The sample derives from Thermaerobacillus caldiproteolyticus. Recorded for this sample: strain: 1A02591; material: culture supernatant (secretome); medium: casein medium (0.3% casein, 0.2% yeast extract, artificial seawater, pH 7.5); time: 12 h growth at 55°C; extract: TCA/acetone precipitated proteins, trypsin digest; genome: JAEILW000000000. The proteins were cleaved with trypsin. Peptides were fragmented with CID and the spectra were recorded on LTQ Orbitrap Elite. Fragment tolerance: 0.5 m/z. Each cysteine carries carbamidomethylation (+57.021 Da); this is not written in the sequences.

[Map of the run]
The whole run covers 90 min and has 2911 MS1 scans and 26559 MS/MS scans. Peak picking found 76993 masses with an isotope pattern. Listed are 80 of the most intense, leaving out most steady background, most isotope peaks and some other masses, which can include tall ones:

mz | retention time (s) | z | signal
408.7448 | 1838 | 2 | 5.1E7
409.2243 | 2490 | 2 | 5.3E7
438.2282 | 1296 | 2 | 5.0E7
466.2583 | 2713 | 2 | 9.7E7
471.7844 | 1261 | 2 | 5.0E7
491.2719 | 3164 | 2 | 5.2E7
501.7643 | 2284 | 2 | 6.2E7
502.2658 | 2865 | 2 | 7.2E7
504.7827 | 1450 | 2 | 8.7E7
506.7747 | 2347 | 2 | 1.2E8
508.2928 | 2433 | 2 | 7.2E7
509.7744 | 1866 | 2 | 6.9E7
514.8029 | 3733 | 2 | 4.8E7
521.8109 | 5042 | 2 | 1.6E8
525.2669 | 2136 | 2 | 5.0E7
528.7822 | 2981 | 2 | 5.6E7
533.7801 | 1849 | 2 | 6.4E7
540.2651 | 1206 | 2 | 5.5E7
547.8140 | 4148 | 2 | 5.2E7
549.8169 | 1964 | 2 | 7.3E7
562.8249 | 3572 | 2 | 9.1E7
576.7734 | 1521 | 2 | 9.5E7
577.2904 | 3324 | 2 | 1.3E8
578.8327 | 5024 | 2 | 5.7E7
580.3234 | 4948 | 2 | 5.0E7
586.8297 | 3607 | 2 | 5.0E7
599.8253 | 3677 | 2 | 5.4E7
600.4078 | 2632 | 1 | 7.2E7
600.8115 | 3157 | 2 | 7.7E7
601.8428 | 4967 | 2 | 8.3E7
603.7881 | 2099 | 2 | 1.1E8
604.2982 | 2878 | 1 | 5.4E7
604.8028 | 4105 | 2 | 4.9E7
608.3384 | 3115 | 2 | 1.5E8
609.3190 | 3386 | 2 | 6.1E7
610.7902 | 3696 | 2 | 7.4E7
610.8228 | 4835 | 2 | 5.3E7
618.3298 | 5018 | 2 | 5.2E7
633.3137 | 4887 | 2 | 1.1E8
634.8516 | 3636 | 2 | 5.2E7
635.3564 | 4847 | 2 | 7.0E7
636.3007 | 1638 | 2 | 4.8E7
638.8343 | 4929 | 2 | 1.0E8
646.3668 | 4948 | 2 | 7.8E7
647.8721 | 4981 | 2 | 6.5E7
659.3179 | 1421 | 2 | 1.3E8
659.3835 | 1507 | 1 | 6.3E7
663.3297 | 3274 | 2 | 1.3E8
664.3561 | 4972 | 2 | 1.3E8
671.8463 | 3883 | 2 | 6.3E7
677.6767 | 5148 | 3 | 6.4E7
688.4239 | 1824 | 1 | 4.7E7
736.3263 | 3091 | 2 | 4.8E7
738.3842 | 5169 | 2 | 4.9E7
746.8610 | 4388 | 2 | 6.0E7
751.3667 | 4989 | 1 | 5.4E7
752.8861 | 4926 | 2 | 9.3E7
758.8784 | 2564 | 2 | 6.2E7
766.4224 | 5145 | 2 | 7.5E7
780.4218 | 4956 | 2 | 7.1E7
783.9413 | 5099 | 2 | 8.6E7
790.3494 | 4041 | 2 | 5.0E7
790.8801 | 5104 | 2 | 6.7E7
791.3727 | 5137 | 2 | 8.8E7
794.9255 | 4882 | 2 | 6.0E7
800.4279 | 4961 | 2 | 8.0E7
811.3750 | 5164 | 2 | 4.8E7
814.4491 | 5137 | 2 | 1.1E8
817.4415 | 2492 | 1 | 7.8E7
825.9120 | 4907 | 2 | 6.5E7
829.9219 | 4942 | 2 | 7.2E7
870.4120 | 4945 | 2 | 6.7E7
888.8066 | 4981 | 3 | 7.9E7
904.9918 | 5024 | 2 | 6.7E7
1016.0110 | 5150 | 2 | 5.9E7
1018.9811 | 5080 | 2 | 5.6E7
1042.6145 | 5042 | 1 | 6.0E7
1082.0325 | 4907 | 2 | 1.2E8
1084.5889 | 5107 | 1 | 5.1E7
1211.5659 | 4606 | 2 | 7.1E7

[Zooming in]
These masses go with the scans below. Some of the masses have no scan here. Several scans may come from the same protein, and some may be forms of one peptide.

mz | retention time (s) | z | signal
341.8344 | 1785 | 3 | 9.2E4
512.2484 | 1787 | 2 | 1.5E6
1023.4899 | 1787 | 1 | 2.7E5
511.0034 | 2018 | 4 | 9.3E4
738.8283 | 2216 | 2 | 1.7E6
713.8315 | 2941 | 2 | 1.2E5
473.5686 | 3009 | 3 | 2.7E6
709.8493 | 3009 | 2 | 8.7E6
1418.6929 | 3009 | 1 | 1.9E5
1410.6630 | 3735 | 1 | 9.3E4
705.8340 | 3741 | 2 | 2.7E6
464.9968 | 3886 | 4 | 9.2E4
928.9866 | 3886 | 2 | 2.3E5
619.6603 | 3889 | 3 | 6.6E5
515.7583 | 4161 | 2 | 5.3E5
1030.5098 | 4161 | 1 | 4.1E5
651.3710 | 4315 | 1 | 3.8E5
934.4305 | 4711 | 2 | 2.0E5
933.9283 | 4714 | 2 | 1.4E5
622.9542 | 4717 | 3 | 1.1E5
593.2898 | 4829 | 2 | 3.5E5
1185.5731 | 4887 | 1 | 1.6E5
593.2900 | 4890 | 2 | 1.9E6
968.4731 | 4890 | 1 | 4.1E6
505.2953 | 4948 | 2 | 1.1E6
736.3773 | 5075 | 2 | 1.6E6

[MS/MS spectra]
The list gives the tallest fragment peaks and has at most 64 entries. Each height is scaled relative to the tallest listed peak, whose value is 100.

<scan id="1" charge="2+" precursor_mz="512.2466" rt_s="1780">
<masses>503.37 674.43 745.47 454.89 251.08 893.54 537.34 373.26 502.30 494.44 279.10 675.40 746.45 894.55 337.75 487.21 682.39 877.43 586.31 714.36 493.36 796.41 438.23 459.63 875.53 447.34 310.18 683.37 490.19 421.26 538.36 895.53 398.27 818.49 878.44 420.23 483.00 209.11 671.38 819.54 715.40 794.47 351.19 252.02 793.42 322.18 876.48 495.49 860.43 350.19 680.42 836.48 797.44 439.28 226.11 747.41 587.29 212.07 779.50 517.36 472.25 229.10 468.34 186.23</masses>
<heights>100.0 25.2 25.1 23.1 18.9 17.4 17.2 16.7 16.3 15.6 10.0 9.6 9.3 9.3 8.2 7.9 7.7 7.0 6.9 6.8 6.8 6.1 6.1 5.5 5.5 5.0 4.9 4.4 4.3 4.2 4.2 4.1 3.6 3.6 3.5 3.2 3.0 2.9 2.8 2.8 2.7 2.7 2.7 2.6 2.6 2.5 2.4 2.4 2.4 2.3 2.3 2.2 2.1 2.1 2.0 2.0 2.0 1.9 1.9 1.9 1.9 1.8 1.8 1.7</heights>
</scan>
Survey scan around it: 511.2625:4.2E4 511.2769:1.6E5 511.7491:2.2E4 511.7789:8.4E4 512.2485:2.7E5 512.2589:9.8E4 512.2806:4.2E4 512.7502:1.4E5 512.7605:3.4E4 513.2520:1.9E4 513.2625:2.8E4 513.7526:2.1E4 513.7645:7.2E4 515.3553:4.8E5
Assignment: DYAHVQYK [firm, 99%]
Fragment assignments:
310.18,y2
438.23,y3
537.34,y4
674.43,y5
337.75,y5²⁺
745.47,y6
373.26,y6²⁺
454.89,y7²⁺
279.10,b2
350.19,b3
487.21,b4
586.31,b5
714.36,b6
877.43,b7
420.23,y3-H2O
421.26,y3-NH3
860.43,b7-NH3
251.08,a2
322.18,a3
503.37,prec-H2O²⁺
439.28,y3 isotope
538.36,y4 isotope
587.29,b5 isotope
675.40,y5 isotope
715.40,b6 isotope
746.45,y6 isotope
878.44,b7 isotope

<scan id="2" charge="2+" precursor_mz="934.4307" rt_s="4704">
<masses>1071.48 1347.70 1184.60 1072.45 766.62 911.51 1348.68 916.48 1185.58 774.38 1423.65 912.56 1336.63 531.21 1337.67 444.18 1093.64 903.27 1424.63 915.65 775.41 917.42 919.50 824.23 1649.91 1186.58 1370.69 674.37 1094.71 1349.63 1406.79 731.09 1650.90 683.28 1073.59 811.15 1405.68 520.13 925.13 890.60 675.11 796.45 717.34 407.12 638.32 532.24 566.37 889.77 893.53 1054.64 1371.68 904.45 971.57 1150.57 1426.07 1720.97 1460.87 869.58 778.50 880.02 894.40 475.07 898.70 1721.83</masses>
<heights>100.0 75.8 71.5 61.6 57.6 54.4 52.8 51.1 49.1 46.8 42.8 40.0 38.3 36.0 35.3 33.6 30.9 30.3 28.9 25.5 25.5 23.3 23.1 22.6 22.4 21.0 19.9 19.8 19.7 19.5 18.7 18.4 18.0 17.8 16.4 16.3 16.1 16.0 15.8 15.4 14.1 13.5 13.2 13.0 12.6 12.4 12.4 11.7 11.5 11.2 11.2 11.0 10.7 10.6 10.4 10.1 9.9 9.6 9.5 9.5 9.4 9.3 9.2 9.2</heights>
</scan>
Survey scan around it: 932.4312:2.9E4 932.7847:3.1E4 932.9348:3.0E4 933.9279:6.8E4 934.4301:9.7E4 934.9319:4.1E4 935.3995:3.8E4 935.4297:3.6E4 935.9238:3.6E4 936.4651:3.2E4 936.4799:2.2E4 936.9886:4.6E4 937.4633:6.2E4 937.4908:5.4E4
Assignment: GYDALYICHGWSPEAK isolated at M+1 [firm, 99%]
Fragment assignments:
444.18,y4
531.21,y5
717.34,y6
774.38,y7
911.51,y8
1071.48,y9
1184.60,y10
1347.70,y11
674.37,y11²⁺
1460.87,y12
731.09,y12²⁺
766.62,y13²⁺
407.12,b4
520.13,b5
683.28,b6
796.45,b7
1093.64,b9
1150.57,b10
1336.63,b11
1423.65,b12
778.50,b7-H2O
1405.68,b12-H2O
925.13,prec-H2O²⁺
532.24,y5 isotope
775.41,y7 isotope
912.56,y8 isotope
1072.45,y9 isotope
1094.71,b9 isotope
1185.58,y10 isotope
1337.67,b11 isotope
1348.68,y11 isotope
1424.63,b12 isotope

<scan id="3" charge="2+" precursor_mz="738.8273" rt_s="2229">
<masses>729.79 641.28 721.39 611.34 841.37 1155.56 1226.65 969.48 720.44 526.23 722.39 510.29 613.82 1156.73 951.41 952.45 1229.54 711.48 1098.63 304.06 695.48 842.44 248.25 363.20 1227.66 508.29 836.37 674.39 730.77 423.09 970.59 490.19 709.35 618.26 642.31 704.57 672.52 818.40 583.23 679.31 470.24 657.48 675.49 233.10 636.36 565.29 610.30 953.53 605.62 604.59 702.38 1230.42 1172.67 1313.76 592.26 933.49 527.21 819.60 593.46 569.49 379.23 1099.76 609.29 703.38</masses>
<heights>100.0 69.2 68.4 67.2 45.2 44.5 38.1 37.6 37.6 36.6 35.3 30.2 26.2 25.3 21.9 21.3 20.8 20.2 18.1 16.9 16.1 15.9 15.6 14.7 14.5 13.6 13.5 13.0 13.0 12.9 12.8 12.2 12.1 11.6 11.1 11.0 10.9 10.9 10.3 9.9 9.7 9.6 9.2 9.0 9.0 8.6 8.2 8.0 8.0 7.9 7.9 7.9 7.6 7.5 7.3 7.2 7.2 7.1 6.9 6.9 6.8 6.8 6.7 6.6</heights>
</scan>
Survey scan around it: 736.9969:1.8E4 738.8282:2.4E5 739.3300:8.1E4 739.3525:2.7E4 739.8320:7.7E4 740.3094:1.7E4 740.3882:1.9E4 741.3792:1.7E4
Assignment: YSAGEQTVDYDTK [firm, 99%]
Fragment assignments:
248.25,y2
363.20,y3
526.23,y4
641.28,y5
841.37,y7
969.48,y8
1098.63,y9
1155.56,y10
1226.65,y11
613.82,y11²⁺
1313.76,y12
657.48,y12²⁺
379.23,b4
636.36,b6
836.37,b8
951.41,b9
1229.54,b11
569.49,y10-H2O²⁺
233.10,b2-H2O
304.06,b3-H2O
490.19,b5-H2O
618.26,b6-H2O
818.40,b8-H2O
933.49,b9-H2O
709.35,a7
508.29,b5 or y4-H2O
729.79,prec-H2O²⁺
527.21,y4 isotope
642.31,y5 isotope
819.60,b8-H2O isotope
842.44,y7 isotope
970.59,y8 isotope
1099.76,y9 isotope
1156.73,y10 isotope
1227.66,y11 isotope
1230.42,b11 isotope

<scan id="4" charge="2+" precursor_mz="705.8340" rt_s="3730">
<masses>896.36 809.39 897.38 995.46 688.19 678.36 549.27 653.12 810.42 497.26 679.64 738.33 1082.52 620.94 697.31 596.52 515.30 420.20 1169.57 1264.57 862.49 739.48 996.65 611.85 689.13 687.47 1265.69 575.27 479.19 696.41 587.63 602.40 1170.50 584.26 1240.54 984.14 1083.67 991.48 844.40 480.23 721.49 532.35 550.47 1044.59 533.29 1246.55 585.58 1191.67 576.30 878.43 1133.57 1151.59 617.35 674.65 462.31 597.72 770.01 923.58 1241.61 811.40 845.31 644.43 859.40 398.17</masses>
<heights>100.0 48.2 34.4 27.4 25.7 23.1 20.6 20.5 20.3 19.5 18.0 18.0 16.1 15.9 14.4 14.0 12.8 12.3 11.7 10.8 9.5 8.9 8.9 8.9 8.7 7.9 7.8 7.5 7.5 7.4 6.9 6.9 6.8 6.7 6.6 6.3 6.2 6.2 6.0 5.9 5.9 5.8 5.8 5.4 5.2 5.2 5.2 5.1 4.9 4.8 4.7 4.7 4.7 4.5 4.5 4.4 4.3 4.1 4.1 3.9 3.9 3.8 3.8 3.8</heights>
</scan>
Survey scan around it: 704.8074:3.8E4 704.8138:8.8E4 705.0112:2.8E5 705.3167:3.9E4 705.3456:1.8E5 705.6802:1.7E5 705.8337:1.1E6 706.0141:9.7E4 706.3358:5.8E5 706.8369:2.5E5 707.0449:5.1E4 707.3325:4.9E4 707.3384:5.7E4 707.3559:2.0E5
Assignment: GIASSVSMEECIK [firm, 99%]
Fragment assignments:
420.20,y3
549.27,y4
678.36,y5
809.39,y6
896.36,y7
995.46,y8
1082.52,y9
1169.57,y10
1240.54,y11
620.94,y11²⁺
515.30,b6
602.40,b7
862.49,b9
991.48,b10
1264.57,b12
532.35,y4-NH3
878.43,y7-H2O
611.85,y11-H2O²⁺
398.17,b5-H2O
497.26,b6-H2O
584.26,b7-H2O
844.40,b9-H2O
1133.57,b11-H2O
1246.55,b12-H2O
810.42,y6 isotope
845.31,b9-H2O isotope
897.38,y7 isotope
996.65,y8 isotope
1083.67,y9 isotope
1170.50,y10 isotope
1241.61,y11 isotope
1265.69,b12 isotope

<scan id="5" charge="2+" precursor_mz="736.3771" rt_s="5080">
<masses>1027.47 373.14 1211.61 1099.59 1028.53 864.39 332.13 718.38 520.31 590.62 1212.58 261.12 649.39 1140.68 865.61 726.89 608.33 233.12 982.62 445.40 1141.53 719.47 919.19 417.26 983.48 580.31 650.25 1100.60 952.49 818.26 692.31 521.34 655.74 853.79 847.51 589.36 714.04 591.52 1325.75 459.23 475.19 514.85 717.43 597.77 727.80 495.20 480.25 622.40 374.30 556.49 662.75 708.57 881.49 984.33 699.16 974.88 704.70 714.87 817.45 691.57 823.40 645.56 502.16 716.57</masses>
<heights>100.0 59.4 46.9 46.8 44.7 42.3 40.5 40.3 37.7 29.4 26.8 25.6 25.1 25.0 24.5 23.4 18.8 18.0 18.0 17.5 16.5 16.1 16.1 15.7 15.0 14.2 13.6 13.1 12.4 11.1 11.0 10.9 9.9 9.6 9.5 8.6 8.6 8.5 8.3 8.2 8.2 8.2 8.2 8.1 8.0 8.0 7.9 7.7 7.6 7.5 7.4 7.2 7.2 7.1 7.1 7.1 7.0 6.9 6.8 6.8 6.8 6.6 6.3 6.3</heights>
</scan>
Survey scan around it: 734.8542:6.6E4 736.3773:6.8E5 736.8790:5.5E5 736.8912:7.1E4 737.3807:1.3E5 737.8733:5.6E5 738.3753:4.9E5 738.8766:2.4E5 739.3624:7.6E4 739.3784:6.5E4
Assignment: FLALYQSEFPEK [firm, 99%]
Fragment assignments:
373.14,y3
520.31,y4
649.39,y5
864.39,y7
1027.47,y8
1140.68,y9
1211.61,y10
662.75,y11²⁺
261.12,b2
332.13,b3
445.40,b4
608.33,b5
823.40,b7
952.49,b8
1099.59,b9
1325.75,b11
502.16,y4-H2O
718.38,b6-H2O
233.12,a2
417.26,a4
580.31,a5
374.30,y3 isotope
521.34,y4 isotope
650.25,y5 isotope
719.47,b6-H2O isotope
1028.53,y8 isotope
1100.60,b9 isotope
1141.53,y9 isotope
1212.58,y10 isotope

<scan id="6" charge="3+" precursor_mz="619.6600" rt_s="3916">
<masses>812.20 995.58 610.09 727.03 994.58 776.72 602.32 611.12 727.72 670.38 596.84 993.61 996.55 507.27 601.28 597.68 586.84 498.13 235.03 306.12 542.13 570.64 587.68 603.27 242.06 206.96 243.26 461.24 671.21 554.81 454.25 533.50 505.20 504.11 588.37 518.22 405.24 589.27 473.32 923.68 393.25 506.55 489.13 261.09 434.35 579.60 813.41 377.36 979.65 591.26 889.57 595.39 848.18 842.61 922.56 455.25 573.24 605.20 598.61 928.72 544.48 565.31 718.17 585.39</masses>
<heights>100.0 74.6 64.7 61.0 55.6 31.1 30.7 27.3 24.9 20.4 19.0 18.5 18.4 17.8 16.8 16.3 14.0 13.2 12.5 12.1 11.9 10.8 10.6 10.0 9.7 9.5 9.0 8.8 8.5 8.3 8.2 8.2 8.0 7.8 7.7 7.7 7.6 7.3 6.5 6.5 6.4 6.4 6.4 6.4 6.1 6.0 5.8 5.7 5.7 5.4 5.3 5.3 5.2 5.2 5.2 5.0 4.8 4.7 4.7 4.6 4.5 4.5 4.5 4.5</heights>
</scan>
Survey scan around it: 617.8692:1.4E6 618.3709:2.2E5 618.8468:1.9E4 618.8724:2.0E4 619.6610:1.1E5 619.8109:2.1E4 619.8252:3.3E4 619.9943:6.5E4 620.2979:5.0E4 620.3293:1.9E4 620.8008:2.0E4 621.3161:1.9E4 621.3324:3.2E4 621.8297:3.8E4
Assignment: YAAVLSLYHDQGHIAAK [firm, 99%]
Fragment assignments:
570.64,y10²⁺
670.38,y12²⁺
727.03,y13²⁺
776.72,y14²⁺
812.20,y15²⁺
235.03,b2
306.12,b3
405.24,b4
605.20,b6
206.96,a2

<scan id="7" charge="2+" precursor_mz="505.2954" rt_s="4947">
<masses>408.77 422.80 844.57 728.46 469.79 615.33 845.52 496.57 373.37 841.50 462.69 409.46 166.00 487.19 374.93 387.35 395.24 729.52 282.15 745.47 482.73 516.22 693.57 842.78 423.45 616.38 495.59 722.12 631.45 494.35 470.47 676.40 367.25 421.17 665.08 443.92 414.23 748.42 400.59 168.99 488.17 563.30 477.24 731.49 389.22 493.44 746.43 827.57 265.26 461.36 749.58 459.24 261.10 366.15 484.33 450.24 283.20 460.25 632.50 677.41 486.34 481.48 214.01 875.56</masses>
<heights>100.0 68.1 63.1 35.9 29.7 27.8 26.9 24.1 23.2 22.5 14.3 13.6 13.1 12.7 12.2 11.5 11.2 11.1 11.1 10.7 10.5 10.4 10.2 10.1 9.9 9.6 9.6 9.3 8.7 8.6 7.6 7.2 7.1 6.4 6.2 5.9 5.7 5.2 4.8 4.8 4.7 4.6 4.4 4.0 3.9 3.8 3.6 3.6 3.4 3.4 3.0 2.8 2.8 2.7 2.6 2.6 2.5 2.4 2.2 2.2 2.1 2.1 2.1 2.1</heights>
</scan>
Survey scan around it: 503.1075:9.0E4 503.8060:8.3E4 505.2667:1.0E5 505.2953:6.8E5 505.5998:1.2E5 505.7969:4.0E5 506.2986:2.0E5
Assignment: APIIVHNVF [firm, 99%]
Fragment assignments:
166.00,y1
265.26,y2
516.22,y4
615.33,y5
728.46,y6
841.50,y7
469.79,y8²⁺
168.99,b2
282.15,b3
395.24,b4
494.35,b5
631.45,b6
745.47,b7
373.37,b7²⁺
844.57,b8
422.80,b8²⁺
827.57,b8-NH3
367.25,a4
496.57,prec-H2O²⁺
616.38,y5 isotope
632.50,b6 isotope
729.52,y6 isotope
746.43,b7 isotope
845.52,b8 isotope

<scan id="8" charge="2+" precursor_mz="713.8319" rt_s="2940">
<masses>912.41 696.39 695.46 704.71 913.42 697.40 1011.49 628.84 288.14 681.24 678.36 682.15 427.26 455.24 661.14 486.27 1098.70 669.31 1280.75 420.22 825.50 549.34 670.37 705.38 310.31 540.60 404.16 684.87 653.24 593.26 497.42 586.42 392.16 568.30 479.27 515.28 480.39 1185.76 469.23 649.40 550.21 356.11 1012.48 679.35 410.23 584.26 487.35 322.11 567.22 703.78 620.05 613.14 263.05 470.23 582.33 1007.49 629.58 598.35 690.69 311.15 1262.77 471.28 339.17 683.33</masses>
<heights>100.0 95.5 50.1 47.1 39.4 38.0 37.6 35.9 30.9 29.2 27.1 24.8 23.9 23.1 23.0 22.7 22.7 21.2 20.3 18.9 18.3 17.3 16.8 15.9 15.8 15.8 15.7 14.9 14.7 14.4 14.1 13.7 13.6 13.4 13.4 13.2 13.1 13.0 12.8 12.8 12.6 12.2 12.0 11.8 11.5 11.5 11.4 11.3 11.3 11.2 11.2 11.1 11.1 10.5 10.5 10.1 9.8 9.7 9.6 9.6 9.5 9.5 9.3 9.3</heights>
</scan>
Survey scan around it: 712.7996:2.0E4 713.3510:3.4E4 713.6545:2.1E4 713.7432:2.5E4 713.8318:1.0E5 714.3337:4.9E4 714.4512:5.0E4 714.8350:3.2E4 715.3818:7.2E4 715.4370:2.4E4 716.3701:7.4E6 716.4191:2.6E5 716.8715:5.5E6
Against scan 4, the neutral mass is about 16.00 Da heavier. The peaks in common include that scan's b6, y3, y4 and y5. Shifted by that mass: scan 4's b10 to 1007.49, b12 to 1280.75, y6 to 825.50, y7 to 912.41, y8 to 1011.49.
Assignment: GIASSVSM[Oxidation]EECIK [firm, 99%]
Fragment assignments:
420.22,y3
549.34,y4
678.36,y5
825.50,y6
912.41,y7
1011.49,y8
628.84,y11²⁺
515.28,b6
1007.49,b10
1280.75,b12
497.42,b6-H2O or y8-H2O²⁺
584.26,b7-H2O or y10-H2O²⁺
704.71,prec-H2O²⁺
679.35,y5 isotope
913.42,y7 isotope
1012.48,y8 isotope

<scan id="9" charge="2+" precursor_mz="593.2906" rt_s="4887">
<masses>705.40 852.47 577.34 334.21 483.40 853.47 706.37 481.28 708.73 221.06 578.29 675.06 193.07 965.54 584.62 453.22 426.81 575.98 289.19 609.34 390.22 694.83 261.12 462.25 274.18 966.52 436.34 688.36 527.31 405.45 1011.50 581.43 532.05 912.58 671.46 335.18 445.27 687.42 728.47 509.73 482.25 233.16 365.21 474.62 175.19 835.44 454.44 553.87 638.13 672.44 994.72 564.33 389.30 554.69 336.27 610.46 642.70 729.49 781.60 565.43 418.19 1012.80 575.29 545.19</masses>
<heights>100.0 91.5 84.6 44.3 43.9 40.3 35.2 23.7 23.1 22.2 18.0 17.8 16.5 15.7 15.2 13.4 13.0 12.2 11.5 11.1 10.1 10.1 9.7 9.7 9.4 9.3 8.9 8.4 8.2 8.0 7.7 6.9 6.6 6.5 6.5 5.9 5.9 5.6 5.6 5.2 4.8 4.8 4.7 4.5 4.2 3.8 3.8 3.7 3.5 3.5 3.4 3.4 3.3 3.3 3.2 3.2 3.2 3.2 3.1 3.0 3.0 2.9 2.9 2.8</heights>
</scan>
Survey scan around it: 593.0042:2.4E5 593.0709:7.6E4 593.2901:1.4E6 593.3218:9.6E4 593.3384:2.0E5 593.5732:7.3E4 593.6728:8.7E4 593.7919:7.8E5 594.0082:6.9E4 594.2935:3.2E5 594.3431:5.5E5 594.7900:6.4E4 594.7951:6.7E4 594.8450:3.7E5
Assignment: GYLFQN[Deamidated]GMVR [firm, 99%]
Fragment assignments:
175.19,y1
274.18,y2
405.45,y3
462.25,y4
577.34,y5
289.19,y5²⁺
705.40,y6
852.47,y7
426.81,y7²⁺
965.54,y8
483.40,y8²⁺
221.06,b2
334.21,b3
481.28,b4
609.34,b5
1011.50,b9
445.27,y4-NH3
688.36,y6-NH3
835.44,y7-NH3
193.07,a2
453.22,a4
581.43,a5
584.62,prec-H2O²⁺
482.25,b4 isotope
578.29,y5 isotope
610.46,b5 isotope
706.37,y6 isotope
853.47,y7 isotope
966.52,y8 isotope

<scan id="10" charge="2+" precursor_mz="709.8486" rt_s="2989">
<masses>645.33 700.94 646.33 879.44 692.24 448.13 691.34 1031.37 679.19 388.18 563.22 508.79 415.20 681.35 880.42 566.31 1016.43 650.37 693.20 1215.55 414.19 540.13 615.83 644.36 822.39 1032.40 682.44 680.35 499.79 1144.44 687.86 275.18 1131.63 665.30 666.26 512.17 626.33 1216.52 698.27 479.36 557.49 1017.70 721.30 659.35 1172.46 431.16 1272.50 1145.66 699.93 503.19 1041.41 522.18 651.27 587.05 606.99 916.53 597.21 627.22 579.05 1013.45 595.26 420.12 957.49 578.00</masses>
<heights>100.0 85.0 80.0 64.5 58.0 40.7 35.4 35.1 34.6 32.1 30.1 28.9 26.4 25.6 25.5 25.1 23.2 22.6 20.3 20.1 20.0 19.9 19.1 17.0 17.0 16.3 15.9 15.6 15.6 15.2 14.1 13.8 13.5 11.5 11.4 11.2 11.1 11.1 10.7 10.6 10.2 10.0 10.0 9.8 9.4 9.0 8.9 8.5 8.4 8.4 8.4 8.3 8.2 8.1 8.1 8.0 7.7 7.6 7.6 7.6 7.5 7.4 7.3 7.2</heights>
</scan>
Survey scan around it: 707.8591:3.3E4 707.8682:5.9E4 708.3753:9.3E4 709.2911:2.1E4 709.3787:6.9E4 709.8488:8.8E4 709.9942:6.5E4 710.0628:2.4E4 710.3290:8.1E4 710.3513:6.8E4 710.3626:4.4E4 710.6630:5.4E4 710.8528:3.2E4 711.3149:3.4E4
Assignment: TSVDHGTAFDIAGK [firm, 99%]
Fragment assignments:
275.18,y3
388.18,y4
503.19,y5
650.37,y6
721.30,y7
822.39,y8
879.44,y9
1016.43,y10
508.79,y10²⁺
1131.63,y11
566.31,y11²⁺
615.83,y12²⁺
659.35,y13²⁺
540.13,b5
597.21,b6
698.27,b7
1031.37,b10
1144.44,b11
1215.55,b12
1272.50,b13
522.18,b5-H2O
1013.45,b10-H2O
512.17,a5
700.94,prec-H2O²⁺
651.27,y6 isotope
880.42,y9 isotope
1032.40,b10 isotope
1216.52,b12 isotope

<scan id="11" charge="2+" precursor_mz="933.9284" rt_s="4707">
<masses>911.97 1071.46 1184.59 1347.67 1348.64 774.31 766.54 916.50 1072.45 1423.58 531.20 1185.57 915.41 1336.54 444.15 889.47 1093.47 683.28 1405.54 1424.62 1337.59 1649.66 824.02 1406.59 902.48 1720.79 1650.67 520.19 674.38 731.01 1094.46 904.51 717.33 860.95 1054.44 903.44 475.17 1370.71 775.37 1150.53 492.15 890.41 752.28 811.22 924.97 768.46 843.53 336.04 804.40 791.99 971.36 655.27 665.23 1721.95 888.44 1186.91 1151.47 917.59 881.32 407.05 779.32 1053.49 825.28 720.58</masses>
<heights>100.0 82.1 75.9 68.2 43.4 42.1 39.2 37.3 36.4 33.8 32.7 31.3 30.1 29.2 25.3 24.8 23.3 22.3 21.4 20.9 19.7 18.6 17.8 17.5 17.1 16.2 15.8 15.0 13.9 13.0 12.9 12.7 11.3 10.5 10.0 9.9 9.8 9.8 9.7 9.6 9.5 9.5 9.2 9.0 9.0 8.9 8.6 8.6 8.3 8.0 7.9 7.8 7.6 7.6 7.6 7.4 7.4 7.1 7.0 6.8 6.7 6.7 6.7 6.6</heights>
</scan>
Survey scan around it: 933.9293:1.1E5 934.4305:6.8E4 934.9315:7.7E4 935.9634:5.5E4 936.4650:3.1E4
Assignment: GYDALYICHGWSPEAK [firm, 99%]
Fragment assignments:
444.15,y4
531.20,y5
717.33,y6
774.31,y7
1071.46,y9
1184.59,y10
1347.67,y11
674.38,y11²⁺
731.01,y12²⁺
766.54,y13²⁺
824.02,y14²⁺
336.04,b3
407.05,b4
520.19,b5
683.28,b6
1093.47,b9
1150.53,b10
1336.54,b11
1423.58,b12
1649.66,b14
825.28,b14²⁺
1720.79,b15
860.95,b15²⁺
1053.49,y9-H2O
1054.44,y9-NH3
665.23,b6-H2O
779.32,b7-NH3
1405.54,b12-H2O
492.15,a5
655.27,a6
768.46,a7
924.97,prec-H2O²⁺
775.37,y7 isotope
1072.45,y9 isotope
1094.46,b9 isotope
1151.47,b10 isotope
1185.57,y10 isotope
1337.59,b11 isotope
1348.64,y11 isotope
1406.59,b12-H2O isotope
1424.62,b12 isotope
1650.67,b14 isotope
1721.95,b15 isotope

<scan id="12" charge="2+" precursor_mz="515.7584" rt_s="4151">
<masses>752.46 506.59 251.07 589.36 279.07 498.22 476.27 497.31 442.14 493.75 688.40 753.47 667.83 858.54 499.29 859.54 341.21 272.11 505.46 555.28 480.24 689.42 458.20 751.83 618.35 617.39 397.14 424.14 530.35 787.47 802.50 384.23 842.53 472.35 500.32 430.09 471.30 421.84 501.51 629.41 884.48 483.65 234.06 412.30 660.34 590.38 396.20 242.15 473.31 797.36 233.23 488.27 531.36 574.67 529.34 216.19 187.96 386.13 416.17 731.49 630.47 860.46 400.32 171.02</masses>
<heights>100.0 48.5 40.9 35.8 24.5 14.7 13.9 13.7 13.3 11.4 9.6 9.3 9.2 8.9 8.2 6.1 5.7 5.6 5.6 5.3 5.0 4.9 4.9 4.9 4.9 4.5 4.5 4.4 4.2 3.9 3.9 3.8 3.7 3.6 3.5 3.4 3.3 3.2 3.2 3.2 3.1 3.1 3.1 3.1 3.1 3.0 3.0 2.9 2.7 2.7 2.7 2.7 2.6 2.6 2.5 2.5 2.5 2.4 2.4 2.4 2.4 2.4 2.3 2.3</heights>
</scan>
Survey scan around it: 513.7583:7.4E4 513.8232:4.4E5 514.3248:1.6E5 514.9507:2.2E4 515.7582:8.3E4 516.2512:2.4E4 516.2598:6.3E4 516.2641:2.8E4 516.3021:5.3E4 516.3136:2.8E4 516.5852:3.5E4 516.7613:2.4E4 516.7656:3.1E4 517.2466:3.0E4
Assignment: DYYIELSK [firm, 99%]
Fragment assignments:
234.06,y2
476.27,y4
589.36,y5
752.46,y6
279.07,b2
442.14,b3
555.28,b4
797.36,b6
884.48,b7
216.19,y2-H2O
424.14,b3-H2O
251.07,a2
506.59,prec-H2O²⁺
590.38,y5 isotope
753.47,y6 isotope

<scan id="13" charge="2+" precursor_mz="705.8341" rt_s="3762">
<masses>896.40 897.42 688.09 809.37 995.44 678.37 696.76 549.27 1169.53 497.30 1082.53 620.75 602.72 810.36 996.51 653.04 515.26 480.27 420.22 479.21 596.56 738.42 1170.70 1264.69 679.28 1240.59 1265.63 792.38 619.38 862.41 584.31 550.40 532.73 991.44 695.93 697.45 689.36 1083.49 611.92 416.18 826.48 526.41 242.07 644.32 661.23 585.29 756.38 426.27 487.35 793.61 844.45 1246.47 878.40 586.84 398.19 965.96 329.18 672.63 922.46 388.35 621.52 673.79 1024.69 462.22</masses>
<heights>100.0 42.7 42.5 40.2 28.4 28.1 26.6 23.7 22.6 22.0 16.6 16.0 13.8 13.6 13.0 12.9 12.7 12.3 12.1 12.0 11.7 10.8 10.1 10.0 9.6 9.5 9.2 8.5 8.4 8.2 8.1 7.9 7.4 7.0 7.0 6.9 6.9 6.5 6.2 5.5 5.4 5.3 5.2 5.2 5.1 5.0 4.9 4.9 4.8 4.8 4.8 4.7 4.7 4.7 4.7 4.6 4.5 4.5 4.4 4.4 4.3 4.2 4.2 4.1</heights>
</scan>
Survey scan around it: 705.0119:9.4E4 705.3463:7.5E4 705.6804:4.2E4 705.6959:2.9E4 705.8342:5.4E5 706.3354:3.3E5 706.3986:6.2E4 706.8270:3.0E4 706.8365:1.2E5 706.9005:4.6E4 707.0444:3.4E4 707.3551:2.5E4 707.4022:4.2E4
Same precursor as scan 4. Shared peaks include that scan's y5, y6, y7, y8, y9, y10, y11 and y11²⁺.
Assignment: GIASSVSMEECIK [firm, 99%]
Fragment assignments:
420.22,y3
549.27,y4
678.37,y5
809.37,y6
896.40,y7
995.44,y8
1082.53,y9
1169.53,y10
1240.59,y11
620.75,y11²⁺
242.07,b3
329.18,b4
416.18,b5
515.26,b6
862.41,b9
991.44,b10
1264.69,b12
661.23,y5-NH3
792.38,y6-NH3
878.40,y7-H2O
398.19,b5-H2O
497.30,b6-H2O
584.31,b7-H2O
844.45,b9-H2O
1246.47,b12-H2O
388.35,a5
487.35,a6
696.76,prec-H2O²⁺
550.40,y4 isotope
679.28,y5 isotope
810.36,y6 isotope
897.42,y7 isotope
996.51,y8 isotope
1083.49,y9 isotope
1170.70,y10 isotope
1265.63,b12 isotope

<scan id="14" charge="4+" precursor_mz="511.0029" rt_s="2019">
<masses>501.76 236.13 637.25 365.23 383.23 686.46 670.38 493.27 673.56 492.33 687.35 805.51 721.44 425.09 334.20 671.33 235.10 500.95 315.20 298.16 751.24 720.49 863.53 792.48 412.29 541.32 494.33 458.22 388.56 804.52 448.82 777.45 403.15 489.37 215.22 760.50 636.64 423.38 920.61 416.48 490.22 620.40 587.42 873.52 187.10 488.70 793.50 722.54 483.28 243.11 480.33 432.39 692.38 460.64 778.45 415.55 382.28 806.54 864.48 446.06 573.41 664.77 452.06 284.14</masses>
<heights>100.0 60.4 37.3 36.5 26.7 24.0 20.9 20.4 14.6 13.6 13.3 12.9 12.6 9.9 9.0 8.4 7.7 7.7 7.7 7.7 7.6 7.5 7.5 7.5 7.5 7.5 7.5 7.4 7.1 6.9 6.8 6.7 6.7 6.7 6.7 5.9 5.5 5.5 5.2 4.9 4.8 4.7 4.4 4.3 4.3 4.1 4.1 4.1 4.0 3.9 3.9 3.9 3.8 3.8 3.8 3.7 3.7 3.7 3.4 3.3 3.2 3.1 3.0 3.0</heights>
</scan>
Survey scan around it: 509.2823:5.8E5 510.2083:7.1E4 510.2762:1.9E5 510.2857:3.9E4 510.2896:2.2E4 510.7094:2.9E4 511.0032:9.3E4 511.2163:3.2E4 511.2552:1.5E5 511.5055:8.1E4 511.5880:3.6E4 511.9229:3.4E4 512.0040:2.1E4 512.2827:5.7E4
Assignment: unknown

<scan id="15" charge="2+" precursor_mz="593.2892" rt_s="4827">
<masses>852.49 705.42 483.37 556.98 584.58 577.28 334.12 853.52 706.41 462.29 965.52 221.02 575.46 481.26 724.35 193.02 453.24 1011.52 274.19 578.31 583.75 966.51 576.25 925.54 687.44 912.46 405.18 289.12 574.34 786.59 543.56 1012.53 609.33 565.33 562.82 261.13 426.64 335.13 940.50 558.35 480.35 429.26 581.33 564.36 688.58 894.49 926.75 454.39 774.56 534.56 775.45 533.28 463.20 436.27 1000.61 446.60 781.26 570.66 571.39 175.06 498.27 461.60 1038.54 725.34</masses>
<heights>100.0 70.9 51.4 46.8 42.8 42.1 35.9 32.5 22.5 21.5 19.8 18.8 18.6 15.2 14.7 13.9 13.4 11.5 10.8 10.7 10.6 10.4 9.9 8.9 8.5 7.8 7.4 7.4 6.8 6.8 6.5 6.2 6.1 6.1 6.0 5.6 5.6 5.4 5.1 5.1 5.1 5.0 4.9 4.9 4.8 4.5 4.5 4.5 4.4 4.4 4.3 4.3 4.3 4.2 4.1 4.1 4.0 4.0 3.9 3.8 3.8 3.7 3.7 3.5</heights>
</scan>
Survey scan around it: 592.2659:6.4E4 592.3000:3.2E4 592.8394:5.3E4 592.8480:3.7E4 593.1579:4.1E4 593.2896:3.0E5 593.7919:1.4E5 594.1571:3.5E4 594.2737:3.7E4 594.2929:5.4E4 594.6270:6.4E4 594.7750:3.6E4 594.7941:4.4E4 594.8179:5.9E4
Same precursor as scan 9. Shared peaks include that scan's y3, y4, y5, y5²⁺, y6, y7, y8 and y8²⁺.
Assignment: GYLFQN[Deamidated]GMVR [firm, 99%]
Fragment assignments:
175.06,y1
274.19,y2
405.18,y3
462.29,y4
577.28,y5
289.12,y5²⁺
705.42,y6
852.49,y7
965.52,y8
483.37,y8²⁺
221.02,b2
334.12,b3
481.26,b4
609.33,b5
724.35,b6
781.26,b7
912.46,b8
1011.52,b9
894.49,b8-H2O
193.02,a2
453.24,a4
581.33,a5
584.58,prec-H2O²⁺
578.31,y5 isotope
706.41,y6 isotope
725.34,b6 isotope
853.52,y7 isotope
966.51,y8 isotope
1012.53,b9 isotope

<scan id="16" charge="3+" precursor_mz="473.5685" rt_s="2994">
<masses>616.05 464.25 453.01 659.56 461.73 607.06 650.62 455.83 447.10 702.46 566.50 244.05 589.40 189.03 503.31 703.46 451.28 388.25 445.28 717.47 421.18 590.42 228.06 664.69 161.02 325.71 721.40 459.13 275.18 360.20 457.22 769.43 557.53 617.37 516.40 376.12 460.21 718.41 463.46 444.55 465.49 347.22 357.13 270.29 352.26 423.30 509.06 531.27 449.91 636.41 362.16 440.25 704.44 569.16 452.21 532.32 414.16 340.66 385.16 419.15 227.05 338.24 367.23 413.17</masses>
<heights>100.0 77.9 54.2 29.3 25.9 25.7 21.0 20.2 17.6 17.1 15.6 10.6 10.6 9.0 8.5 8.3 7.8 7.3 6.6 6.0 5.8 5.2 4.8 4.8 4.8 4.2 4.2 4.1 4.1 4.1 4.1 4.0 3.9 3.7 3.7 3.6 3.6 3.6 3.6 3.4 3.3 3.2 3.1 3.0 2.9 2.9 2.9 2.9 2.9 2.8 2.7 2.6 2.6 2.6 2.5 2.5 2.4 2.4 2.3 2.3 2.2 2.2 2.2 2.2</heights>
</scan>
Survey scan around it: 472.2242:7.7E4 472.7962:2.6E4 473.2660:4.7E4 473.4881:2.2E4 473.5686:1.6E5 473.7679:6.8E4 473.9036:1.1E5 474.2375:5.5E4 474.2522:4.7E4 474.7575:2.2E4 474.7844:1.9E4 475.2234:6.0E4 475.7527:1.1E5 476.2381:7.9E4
Same neutral mass as scan 10, in a different charge state and at about the same time. Shared peaks include that scan's y3, y4, y5, y7, y11²⁺, y12²⁺ and y13²⁺.
Assignment: TSVDHGTAFDIAGK [firm, 99%]
Fragment assignments:
275.18,y3
388.25,y4
503.31,y5
721.40,y7
566.50,y11²⁺
616.05,y12²⁺
659.56,y13²⁺
189.03,b2
769.43,b8
607.06,y12-H2O²⁺

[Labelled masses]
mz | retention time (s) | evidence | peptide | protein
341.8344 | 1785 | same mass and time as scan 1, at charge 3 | DYAHVQYK | Lipoprotein YerB (A0A7W0BZJ4)
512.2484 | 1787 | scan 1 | DYAHVQYK | Lipoprotein YerB (A0A7W0BZJ4)
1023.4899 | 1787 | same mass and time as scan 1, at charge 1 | DYAHVQYK | Lipoprotein YerB (A0A7W0BZJ4)
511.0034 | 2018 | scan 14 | unknown | -
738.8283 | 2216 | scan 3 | YSAGEQTVDYDTK | Lipoprotein YerB (A0A7W0BZJ4)
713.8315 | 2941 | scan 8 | GIASSVSM[Oxidation]EECIK | 4-hydroxythreonine-4-phosphate dehydrogenase (A0A7V9Z8J0)
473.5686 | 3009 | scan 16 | TSVDHGTAFDIAGK | 4-hydroxythreonine-4-phosphate dehydrogenase (A0A7V9Z8J0)
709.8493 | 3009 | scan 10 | TSVDHGTAFDIAGK | 4-hydroxythreonine-4-phosphate dehydrogenase (A0A7V9Z8J0)
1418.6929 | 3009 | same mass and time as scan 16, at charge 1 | TSVDHGTAFDIAGK | 4-hydroxythreonine-4-phosphate dehydrogenase (A0A7V9Z8J0)
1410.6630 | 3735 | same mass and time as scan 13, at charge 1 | GIASSVSMEECIK | 4-hydroxythreonine-4-phosphate dehydrogenase (A0A7V9Z8J0)
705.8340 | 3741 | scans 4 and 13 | GIASSVSMEECIK | 4-hydroxythreonine-4-phosphate dehydrogenase (A0A7V9Z8J0)
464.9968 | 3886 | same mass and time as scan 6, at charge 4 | YAAVLSLYHDQGHIAAK | 4-hydroxythreonine-4-phosphate dehydrogenase (A0A7V9Z8J0)
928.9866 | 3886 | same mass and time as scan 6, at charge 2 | YAAVLSLYHDQGHIAAK | 4-hydroxythreonine-4-phosphate dehydrogenase (A0A7V9Z8J0)
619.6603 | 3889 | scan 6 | YAAVLSLYHDQGHIAAK | 4-hydroxythreonine-4-phosphate dehydrogenase (A0A7V9Z8J0)
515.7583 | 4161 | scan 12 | DYYIELSK | Lipoprotein YerB (A0A7W0BZJ4)
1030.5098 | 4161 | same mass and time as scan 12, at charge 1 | DYYIELSK | Lipoprotein YerB (A0A7W0BZJ4)
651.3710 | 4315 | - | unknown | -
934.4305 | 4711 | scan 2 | GYDALYICHGWSPEAK isolated at M+1 | Lipoprotein YerB (A0A7W0BZJ4)
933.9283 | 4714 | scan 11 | GYDALYICHGWSPEAK | Lipoprotein YerB (A0A7W0BZJ4)
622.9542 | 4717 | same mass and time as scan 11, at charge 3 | GYDALYICHGWSPEAK | Lipoprotein YerB (A0A7W0BZJ4)
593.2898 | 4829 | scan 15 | GYLFQN[Deamidated]GMVR | Lipoprotein YerB (A0A7W0BZJ4)
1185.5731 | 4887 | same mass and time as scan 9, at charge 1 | GYLFQN[Deamidated]GMVR | Lipoprotein YerB (A0A7W0BZJ4)
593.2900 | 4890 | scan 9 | GYLFQN[Deamidated]GMVR | Lipoprotein YerB (A0A7W0BZJ4)
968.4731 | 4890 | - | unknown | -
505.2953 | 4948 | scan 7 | APIIVHNVF | Lipoprotein YerB (A0A7W0BZJ4)
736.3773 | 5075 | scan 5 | FLALYQSEFPEK | Lipoprotein YerB (A0A7W0BZJ4)

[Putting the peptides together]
- Scans 1, 2, 3, 5, 7, 9, 11, 12 and 15: 7 peptides of Lipoprotein YerB (HNR31_003668, A0A7W0BZJ4, Thermaerobacillus caldiproteolyticus). These scans cover residues 99-110, 119-142, 223-230, 241-262 and 287-296 of its 337 residues.
- Scans 4, 6, 8, 10, 13 and 16: 3 peptides of 4-hydroxythreonine-4-phosphate dehydrogenase (HNR31_002815, A0A7V9Z8J0, Thermaerobacillus caldiproteolyticus). These scans cover residues 263-279 and 298-324 of its 337 residues.